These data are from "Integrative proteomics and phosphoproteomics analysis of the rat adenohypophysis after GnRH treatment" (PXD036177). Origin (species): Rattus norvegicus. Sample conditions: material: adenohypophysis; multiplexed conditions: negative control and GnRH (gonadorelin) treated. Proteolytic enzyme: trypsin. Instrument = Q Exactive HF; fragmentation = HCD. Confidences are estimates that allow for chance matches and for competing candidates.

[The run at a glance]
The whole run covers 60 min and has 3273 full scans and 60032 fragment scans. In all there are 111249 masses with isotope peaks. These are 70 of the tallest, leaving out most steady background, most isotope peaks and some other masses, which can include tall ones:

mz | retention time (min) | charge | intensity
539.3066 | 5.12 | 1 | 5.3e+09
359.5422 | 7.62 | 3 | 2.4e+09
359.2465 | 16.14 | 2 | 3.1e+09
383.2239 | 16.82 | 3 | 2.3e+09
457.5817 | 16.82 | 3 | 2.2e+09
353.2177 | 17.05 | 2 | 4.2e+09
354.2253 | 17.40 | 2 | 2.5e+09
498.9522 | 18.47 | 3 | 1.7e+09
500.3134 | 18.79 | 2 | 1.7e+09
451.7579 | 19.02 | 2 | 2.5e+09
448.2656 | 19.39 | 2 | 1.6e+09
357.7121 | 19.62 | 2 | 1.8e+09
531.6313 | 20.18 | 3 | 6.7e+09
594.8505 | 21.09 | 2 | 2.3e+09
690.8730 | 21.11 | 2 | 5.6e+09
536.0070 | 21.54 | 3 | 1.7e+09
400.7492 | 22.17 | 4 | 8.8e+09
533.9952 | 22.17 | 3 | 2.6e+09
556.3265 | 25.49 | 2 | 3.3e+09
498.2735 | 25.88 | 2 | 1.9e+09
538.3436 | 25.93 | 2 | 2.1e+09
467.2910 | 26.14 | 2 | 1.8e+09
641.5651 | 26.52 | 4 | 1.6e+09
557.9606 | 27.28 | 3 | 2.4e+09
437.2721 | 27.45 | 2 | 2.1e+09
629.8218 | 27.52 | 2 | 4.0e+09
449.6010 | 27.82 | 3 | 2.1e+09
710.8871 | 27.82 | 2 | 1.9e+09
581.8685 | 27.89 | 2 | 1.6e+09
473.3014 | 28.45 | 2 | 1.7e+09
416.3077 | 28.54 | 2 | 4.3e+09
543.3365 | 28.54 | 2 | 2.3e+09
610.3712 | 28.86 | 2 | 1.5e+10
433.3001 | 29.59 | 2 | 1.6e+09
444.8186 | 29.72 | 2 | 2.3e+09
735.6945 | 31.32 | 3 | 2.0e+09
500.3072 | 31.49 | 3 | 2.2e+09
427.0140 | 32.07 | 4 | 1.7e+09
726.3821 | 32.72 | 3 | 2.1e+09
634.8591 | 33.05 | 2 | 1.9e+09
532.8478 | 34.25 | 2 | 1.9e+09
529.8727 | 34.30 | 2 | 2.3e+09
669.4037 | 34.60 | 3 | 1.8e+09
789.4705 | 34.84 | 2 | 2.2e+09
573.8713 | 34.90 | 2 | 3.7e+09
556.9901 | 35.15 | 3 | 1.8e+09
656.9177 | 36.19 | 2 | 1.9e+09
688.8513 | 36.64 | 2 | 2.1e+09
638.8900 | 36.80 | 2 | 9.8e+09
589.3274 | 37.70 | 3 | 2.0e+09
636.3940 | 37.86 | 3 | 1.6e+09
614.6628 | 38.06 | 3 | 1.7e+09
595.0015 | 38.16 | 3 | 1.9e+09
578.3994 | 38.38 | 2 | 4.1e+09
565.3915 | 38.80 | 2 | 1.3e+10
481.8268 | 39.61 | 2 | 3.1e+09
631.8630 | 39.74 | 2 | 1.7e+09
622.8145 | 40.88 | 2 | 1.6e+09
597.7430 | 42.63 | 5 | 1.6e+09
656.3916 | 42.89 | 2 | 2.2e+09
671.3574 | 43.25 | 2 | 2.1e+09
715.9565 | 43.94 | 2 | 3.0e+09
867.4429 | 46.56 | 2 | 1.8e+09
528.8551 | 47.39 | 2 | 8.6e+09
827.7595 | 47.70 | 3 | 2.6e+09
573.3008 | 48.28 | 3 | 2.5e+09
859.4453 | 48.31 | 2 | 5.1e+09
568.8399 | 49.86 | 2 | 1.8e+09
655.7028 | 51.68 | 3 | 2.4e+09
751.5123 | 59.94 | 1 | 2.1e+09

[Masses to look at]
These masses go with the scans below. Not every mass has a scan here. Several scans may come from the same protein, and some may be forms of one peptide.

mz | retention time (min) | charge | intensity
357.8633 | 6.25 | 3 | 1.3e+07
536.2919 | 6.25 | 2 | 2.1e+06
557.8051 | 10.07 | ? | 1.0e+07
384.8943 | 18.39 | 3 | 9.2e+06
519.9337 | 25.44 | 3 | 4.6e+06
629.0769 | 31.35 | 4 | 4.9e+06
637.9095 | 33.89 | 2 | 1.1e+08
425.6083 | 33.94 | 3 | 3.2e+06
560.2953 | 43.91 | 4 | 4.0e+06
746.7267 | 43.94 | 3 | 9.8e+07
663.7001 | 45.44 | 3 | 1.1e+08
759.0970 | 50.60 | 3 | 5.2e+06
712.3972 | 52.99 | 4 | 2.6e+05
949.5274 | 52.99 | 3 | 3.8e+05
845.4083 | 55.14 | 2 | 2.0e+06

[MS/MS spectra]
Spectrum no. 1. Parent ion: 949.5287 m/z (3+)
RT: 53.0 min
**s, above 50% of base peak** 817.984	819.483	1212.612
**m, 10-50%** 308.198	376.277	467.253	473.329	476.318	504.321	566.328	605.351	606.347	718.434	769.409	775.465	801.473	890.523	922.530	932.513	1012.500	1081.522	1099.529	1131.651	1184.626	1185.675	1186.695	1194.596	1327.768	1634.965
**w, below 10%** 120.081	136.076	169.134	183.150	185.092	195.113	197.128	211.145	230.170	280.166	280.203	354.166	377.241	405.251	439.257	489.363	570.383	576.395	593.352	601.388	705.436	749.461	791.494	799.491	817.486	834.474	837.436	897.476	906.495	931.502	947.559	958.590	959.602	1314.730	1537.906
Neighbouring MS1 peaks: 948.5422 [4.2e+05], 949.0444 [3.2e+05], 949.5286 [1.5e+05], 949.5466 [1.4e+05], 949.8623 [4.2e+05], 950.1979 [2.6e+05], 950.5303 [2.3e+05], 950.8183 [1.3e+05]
Labelled peaks: y1 376.28; y2 489.36; y3 576.40; y4 705.44; y5 834.47; y6 947.56; y8 1131.65; y8^2 566.33; y10 1327.77; y12 1537.91; y13 1634.97; y13^2 817.98; b3 606.35; b4 769.41; b5 897.48; b6 1012.50; b7 1099.53; b8 1212.61; b7-18 1081.52; b8-18 1194.60; int PV-28 169.13; int LP-28 183.15; int PS 185.09; int PP 195.11; int PV 197.13; int LP 211.15; int LPP 308.20; int PPLP 405.25; int PPLPV 504.32; immonium F 120.08; immonium Y 136.08; whole tag 230.17
Peptide matches:
* (+229.16)-TFQYQDSLPPLPVPSLEESLK(+229.16) 99%

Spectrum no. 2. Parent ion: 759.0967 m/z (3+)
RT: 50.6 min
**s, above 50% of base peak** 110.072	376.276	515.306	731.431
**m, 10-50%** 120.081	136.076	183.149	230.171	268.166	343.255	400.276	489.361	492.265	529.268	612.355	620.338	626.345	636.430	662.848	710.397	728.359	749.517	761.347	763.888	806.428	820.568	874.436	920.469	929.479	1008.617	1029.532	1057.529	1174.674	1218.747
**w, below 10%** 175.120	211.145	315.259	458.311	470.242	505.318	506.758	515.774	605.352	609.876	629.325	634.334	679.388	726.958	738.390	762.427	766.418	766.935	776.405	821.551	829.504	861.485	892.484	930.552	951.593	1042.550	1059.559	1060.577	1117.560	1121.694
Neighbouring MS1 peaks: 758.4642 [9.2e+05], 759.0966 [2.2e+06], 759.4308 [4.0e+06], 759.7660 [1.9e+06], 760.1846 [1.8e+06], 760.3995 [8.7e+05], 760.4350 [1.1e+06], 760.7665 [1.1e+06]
Labelled peaks: y1 376.28; y2 489.36; y3 636.43; y4 749.52; y6 951.59; y7 1008.62; y8 1121.69; y9 1218.75; y9^2 609.88; b2 492.27; b3 605.35; b5 806.43; b6 920.47; b7 1057.53; b7^2 529.27; b9^2 634.33; b10^2 662.85; b11^2 728.36; b12^2 763.89; a7 1029.53; int PL-28 183.15; int PL 211.15; int PLG 268.17; int PLGMA 470.24; immonium H 110.07; immonium F 120.08; whole tag 230.17
Peptide matches:
* (+229.16)-FDLSNNHPLGMAIFLK(+229.16) 99%

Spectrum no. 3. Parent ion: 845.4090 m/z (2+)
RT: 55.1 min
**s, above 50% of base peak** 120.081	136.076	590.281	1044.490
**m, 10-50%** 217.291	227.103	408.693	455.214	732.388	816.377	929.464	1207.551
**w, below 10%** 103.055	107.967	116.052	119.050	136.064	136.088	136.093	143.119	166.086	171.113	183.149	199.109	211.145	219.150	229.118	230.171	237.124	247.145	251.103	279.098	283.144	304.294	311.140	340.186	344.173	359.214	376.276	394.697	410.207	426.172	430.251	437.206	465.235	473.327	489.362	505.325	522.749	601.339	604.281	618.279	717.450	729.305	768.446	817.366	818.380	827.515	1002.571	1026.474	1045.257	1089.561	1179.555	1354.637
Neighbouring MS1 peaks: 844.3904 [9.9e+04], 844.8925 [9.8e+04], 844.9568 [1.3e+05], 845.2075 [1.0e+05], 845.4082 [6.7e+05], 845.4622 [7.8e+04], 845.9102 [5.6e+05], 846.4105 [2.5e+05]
Labelled peaks: y1 166.09; y2 237.12; b1 359.21; b2 430.25; b3 590.28; b5 816.38; b6 929.46; b7 1044.49; b8 1207.55; b7-18 1026.47; a8 1179.56; int VA-28 143.12; int VA 171.11; int PE-28 199.11; int FV-28 219.15; int PE 227.10; int LD 229.12; int FV 247.15; int DY-28 251.10; int DY 279.10; int YF-28 283.14; int YF 311.14; int PEL 340.19; int YFV 410.21; int PELD 455.21; int PELDY 618.28; immonium F 120.08; immonium Y 136.08; whole tag 230.17
Peptide matches:
* (+229.16)-EAC(+57.02)PELDYFVAF 99%

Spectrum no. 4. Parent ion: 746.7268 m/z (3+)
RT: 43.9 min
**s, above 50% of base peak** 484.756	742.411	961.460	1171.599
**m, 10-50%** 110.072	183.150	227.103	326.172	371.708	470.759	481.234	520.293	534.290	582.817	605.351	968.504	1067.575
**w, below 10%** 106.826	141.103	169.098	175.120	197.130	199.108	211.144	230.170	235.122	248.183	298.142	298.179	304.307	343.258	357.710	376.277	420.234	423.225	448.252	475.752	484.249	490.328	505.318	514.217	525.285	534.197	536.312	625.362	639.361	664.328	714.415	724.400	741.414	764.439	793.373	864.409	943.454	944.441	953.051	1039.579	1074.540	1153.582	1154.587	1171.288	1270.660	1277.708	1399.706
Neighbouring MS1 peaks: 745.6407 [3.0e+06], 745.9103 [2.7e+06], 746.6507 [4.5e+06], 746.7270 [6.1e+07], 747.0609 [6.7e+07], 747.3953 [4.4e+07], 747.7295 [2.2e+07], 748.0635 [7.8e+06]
Labelled peaks: y1 175.12; y4 448.25; y6 664.33; y7 793.37; y8 864.41; y9 961.46; y9^2 481.23; y10 1074.54; y11 1171.60; y12 1270.66; y13 1399.71; b1 343.26; b2 490.33; b3 605.35; b4 742.41; b4^2 371.71; b5^2 420.23; b6 968.50; b6^2 484.76; b7 1067.58; b7^2 534.29; b8^2 582.82; b9 1277.71; b9^2 639.36; y9-18 943.45; y9-17 944.44; y11-18 1153.58; b4-18 724.40; b6-18^2 475.75; b7-18^2 525.29; a4 714.42; a7 1039.58; int PA-28 141.10; int PA 169.10; int PI-28 183.15; int VP 197.13; int PE-28 199.11; int PI 211.14; int PE 227.10; int HP 235.12; int PAE 298.14; int PEV 326.17; int PEVP 423.23; int PAESE 514.22; int PEVPI 536.31; immonium H 110.07; whole tag 230.17; y11-18 M+1 1154.59
Peptide matches:
* (+229.16)-LFDHPEVPIPAESESVSR 99%

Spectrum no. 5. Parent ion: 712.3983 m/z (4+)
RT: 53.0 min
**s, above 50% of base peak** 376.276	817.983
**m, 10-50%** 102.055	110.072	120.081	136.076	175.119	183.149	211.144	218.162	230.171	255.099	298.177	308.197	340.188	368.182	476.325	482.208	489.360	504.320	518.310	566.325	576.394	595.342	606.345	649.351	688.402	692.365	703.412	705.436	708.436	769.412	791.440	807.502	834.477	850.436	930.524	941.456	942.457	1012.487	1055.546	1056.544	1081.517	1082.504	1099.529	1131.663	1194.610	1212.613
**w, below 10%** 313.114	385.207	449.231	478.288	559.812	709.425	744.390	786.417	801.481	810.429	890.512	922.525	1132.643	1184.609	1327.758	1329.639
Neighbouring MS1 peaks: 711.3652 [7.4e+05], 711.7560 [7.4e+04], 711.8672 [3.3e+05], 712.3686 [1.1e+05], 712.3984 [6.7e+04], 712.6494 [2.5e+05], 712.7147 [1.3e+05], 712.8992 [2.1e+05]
Same neutral mass as scan 1, at another charge and at about the same time. Recurring here: scan 1's y1, y2, y3, y4, y5, y8^2, y10 and y13^2.
Labelled peaks: y1 376.28; y2 489.36; y3 576.39; y4 705.44; y5 834.48; y8^2 566.33; y10 1327.76; y13^2 817.98; b2 478.29; b3 606.35; b4 769.41; b6 1012.49; b7 1099.53; b8 1212.61; y4-17 688.40; b7-18 1081.52; b7-17 1082.50; b8-18 1194.61; int LP-28 183.15; int LP 211.14; int SLP 298.18; int LPP 308.20; int PPLPV 504.32; immonium E 102.06; immonium F 120.08; immonium Y 136.08; whole tag 230.17
Peptide matches:
* (+229.16)-TFQYQDSLPPLPVPSLEESLK(+229.16) 99%

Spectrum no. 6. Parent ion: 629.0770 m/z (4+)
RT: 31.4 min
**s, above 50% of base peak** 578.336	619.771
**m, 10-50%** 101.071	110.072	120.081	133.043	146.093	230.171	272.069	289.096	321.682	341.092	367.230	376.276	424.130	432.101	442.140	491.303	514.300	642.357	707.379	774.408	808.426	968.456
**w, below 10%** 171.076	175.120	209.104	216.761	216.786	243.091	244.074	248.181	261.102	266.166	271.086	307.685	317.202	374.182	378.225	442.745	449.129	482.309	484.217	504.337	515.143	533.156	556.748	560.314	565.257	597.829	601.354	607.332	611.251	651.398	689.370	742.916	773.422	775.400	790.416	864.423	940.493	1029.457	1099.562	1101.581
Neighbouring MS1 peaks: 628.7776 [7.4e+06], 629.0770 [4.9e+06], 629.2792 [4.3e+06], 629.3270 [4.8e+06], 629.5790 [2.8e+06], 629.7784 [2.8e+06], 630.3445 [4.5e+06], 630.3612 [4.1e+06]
Labelled peaks: y3 374.18; y9 1029.46; b1 367.23; b2 514.30; b3 642.36; b3^2 321.68; b4^2 378.23; b5^2 442.75; b8^2 742.92; immonium Q 101.07; immonium H 110.07; immonium F 120.08; whole tag 230.17
Peptide matches:
* (+229.16)-HFQLEQDK(+229.16)PEEQTAHAF 75%
* anything else 25%

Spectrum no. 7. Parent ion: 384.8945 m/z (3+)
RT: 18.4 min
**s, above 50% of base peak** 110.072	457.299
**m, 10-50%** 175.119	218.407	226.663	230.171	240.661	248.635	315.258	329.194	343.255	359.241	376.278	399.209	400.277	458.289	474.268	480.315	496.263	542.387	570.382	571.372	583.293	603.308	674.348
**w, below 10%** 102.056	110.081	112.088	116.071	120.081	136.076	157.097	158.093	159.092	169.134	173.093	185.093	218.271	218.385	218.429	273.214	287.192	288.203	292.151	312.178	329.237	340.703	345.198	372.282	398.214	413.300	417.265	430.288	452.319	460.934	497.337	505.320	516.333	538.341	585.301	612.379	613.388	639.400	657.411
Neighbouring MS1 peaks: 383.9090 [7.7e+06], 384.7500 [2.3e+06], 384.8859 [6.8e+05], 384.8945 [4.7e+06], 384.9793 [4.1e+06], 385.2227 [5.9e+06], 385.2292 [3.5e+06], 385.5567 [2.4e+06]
Labelled peaks: y1 175.12; y2 312.18; y3 399.21; y4 496.26; y4^2 248.64; y5 583.29; y5^2 292.15; b1 287.19; b2 400.28; b3 457.30; b4 570.38; b5 657.41; y1-17 158.09; b5-18 639.40; a2 372.28; a4 542.39; int SP-28 157.10; int SP 185.09; immonium H 110.07; immonium R-17 112.09; whole tag 230.17
Peptide matches:
* (+229.16)-GIGLSPSHR 99%

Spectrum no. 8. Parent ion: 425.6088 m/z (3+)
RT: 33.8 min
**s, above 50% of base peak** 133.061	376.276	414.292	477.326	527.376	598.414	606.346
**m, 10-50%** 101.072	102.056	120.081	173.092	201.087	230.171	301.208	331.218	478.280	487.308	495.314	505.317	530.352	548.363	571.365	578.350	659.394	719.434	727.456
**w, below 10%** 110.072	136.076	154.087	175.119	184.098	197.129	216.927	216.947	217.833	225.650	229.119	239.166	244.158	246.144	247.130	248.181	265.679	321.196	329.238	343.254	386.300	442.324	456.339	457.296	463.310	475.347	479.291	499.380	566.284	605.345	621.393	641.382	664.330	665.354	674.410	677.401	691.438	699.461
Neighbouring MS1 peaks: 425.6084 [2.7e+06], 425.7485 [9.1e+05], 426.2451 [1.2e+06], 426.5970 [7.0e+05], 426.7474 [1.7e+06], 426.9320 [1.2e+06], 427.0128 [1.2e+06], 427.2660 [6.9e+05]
Labelled peaks: y1 376.28; y2 477.33; y2^2 239.17; y3 548.36; y4 677.40; b1 301.21; b2 414.29; b3 527.38; b4 598.41; b5 727.46; y3-18 530.35; y3-18^2 265.68; y4-18 659.39; y7-17^2 479.29; a2 386.30; a3 499.38; a5 699.46; int AT 173.09; int AE 201.09; immonium E 102.06; whole tag 230.17
Peptide matches:
* (+229.16)-ALIAEATK(+229.16) 99%

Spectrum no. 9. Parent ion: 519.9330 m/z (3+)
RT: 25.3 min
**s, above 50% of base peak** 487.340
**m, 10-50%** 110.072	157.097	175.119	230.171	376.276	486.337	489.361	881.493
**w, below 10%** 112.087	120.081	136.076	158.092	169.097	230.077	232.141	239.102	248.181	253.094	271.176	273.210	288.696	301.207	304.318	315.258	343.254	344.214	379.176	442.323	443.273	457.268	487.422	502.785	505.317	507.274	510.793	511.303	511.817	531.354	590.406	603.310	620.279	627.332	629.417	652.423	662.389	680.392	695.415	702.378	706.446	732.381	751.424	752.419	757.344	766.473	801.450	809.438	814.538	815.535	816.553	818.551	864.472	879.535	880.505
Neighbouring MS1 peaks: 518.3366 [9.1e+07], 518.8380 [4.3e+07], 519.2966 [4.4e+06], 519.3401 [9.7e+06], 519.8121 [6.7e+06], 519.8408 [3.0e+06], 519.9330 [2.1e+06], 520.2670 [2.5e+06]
Labelled peaks: y1 175.12; y2 232.14; y5 620.28; y6 757.34; y6^2 379.18; b1 344.21; b2 443.27; b3 603.31; b4 702.38; b5 801.45; y1-17 158.09; immonium H 110.07; immonium R-17 112.09; whole tag 230.17
Peptide matches:
* (+229.16)-NVC(+57.02)VVHC(+57.02)LDGR 99%

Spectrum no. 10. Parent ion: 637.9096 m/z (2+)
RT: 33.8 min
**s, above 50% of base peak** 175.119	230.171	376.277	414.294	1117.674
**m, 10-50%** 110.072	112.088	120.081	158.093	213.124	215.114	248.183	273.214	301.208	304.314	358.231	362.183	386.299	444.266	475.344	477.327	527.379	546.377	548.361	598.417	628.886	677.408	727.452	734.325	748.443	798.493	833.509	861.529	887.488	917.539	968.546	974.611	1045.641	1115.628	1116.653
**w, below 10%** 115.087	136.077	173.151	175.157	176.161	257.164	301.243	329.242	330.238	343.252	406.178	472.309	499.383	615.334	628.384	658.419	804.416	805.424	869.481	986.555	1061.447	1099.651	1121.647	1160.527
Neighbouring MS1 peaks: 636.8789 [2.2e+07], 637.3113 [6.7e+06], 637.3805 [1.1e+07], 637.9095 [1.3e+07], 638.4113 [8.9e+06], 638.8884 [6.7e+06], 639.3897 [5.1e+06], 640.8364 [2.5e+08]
Same neutral mass as scan 8, in a different charge state and at about the same time. Shared peaks include that scan's b2, b3, b4, b5, y1, y2, y3 and y4.
Labelled peaks: y1 376.28; y2 477.33; y3 548.36; y4 677.41; y5 748.44; y6 861.53; y7 974.61; b1 301.21; b2 414.29; b3 527.38; b4 598.42; b5 727.45; b6 798.49; a1 273.21; a2 386.30; a3 499.38; whole tag 230.17
Peptide matches:
* (+229.16)-ALIAEATK(+229.16) 99%

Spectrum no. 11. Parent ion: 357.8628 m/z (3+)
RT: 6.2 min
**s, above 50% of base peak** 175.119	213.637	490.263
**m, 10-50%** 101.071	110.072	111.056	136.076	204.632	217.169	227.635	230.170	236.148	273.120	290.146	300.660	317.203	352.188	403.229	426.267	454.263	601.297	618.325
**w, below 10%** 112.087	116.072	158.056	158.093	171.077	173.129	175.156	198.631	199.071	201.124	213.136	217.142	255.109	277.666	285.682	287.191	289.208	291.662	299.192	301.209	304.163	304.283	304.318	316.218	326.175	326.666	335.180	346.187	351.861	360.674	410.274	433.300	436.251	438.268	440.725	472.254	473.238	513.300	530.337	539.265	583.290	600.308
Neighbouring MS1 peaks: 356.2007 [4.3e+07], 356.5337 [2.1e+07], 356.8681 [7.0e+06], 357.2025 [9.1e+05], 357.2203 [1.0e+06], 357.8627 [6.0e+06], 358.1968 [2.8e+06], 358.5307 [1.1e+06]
Labelled peaks: y1 175.12; y2 290.15; y3 403.23; y4 490.26; y5 618.33; b1 317.20; b2 454.26; b2^2 227.64; b3^2 291.66; b4^2 335.18; y1-17 158.09; y2-17 273.12; y4-18 472.25; y4-17 473.24; y5-18 600.31; y5-17 601.30; y5-18^2 300.66; b2-18 436.25; b4-18^2 326.18; b4-17^2 326.67; b6-17^2 440.73; a1 289.21; a2 426.27; precursor-18^3 351.86; precursor-17^3 352.19; int SL-28 173.13; int SL 201.12; immonium Q 101.07; immonium H 110.07; immonium R-17 112.09; whole tag 230.17
Peptide matches:
* (+229.16)-SHQSLDR 95%

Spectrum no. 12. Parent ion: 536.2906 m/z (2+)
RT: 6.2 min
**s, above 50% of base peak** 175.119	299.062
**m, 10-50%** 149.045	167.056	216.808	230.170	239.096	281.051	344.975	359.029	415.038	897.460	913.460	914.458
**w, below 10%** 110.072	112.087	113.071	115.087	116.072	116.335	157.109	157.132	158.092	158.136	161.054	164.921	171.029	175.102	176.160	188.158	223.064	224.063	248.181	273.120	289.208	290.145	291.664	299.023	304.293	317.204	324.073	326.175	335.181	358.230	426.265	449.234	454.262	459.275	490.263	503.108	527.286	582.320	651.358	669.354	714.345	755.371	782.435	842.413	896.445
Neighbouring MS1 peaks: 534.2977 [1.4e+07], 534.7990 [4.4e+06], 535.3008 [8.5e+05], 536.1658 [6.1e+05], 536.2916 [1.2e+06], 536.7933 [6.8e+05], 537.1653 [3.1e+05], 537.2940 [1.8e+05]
The same neutral mass as scan 11, in a different charge state and at about the same time. Shared peaks include that scan's b1, b2, b4^2, y1, y2 and y4.
Labelled peaks: y1 175.12; y2 290.15; y4 490.26; y6 755.37; b1 317.20; b2 454.26; b3 582.32; b4 669.35; b4^2 335.18; b5 782.44; b6 897.46; b6^2 449.23; y1-18 157.11; y1-17 158.09; y2-17 273.12; b4-18^2 326.18; a1 289.21; a2 426.27; precursor-18^2 527.29; immonium H 110.07; immonium R-17 112.09; whole tag 230.17
Peptide matches:
* (+229.16)-SHQSLDR 85%
* anything else 15%

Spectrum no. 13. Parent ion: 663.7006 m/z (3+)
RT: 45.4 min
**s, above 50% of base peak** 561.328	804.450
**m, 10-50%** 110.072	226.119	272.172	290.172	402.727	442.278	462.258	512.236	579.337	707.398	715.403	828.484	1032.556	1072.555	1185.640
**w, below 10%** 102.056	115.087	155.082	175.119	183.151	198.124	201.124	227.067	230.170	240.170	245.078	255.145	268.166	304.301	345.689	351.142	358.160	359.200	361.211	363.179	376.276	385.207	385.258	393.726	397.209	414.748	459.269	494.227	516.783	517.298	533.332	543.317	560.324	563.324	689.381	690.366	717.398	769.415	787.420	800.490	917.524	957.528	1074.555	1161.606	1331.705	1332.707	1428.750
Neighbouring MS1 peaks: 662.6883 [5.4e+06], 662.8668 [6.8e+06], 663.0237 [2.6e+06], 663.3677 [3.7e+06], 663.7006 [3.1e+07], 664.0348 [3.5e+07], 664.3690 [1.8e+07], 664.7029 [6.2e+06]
Labelled peaks: y1 175.12; y2 272.17; y3 385.26; y4 442.28; y5 579.34; y5^2 290.17; y6 707.40; y7 804.45; y7^2 402.73; y8 917.52; y8^2 459.27; y9 1032.56; y9^2 516.78; y10 1161.61; y12 1331.71; y13 1428.75; b1 361.21; b2 462.26; b3 561.33; b5 715.40; b6 828.48; b7 957.53; b8 1072.56; b9 1185.64; y2-17 255.15; y6-17 690.37; y6-17^2 345.69; y7-17 787.42; b3-18 543.32; a3 533.33; a6 800.49; int PG 155.08; int PQ-28 198.12; int TV 201.12; int PQ 226.12; int ED-18 227.07; int ED 245.08; int PGL 268.17; int LED 358.16; int PQH 363.18; int PGLE 397.21; int PGLED 512.24; immonium E 102.06; immonium H 110.07; whole tag 230.17; y12 M+1 1332.71
Peptide matches:
* (+229.16)-MTVPGLEDLPQHGLPR 99%

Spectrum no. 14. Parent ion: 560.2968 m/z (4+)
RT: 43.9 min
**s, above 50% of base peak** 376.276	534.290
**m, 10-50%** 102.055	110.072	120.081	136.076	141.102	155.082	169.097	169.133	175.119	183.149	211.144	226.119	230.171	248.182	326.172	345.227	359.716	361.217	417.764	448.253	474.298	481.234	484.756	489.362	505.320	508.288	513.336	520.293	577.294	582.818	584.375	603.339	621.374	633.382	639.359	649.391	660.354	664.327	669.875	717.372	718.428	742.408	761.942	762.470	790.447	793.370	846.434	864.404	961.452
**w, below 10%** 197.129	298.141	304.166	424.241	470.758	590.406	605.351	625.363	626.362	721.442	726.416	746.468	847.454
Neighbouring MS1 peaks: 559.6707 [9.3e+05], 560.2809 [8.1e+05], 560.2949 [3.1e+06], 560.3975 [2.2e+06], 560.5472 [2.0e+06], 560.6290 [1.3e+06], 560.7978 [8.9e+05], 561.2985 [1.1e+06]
Same neutral mass as scan 4, in a different charge state and at about the same time. Recurring here: that scan's b9^2, y1, y4, y6, y7, y8, y9 and y9^2.
Labelled peaks: y1 175.12; y3 361.22; y4 448.25; y5 577.29; y6 664.33; y7 793.37; y8 864.40; y9 961.45; y9^2 481.23; b3 605.35; b4 742.41; b6^2 484.76; b7^2 534.29; b8^2 582.82; b9^2 639.36; int PAE 298.14; int PEV 326.17; immonium E 102.06; immonium H 110.07; immonium F 120.08; whole tag 230.17
Peptide matches:
* (+229.16)-LFDHPEVPIPAESESVSR 99%

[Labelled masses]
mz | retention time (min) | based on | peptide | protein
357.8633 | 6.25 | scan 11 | (+229.16)-SHQSLDR | Fasn
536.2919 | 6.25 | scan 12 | (+229.16)-SHQSLDR | Fasn
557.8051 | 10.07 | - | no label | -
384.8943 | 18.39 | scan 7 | (+229.16)-GIGLSPSHR | Dnajc6
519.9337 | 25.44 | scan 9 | (+229.16)-NVC(+57.02)VVHC(+57.02)LDGR | Dnajc6
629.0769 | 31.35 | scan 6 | (+229.16)-HFQLEQDK(+229.16)PEEQTAHAF (uncertain) | Fasn, if the peptide is right
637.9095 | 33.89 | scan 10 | (+229.16)-ALIAEATK(+229.16) | Fasn
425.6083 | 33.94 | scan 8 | (+229.16)-ALIAEATK(+229.16) | Fasn
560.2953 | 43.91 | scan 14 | (+229.16)-LFDHPEVPIPAESESVSR | Fasn
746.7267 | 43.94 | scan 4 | (+229.16)-LFDHPEVPIPAESESVSR | Fasn
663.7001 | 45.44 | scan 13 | (+229.16)-MTVPGLEDLPQHGLPR | Fasn
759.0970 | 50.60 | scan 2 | (+229.16)-FDLSNNHPLGMAIFLK(+229.16) | Fasn
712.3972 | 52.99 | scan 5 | (+229.16)-TFQYQDSLPPLPVPSLEESLK(+229.16) | Crot
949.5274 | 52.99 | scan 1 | (+229.16)-TFQYQDSLPPLPVPSLEESLK(+229.16) | Crot
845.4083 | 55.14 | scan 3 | (+229.16)-EAC(+57.02)PELDYFVAF | Fasn

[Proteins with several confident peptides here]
- Scans 2, 3, 4, 8, 10, 11, 12, 13 and 14: 6 peptides of Fatty acid synthase (Fasn, P12785). These scans cover residues 968-985, 1160-1175, 1766-1781, 1948-1955, 2002-2013 and 2401-2407 of its 2505 residues. Scan 6 may belong here too.
- Scans 7 and 9: 2 peptides of Auxilin (Dnajc6, A0A8I6AMT9). These scans cover residues 213-223 and 256-264 of its 968 residues.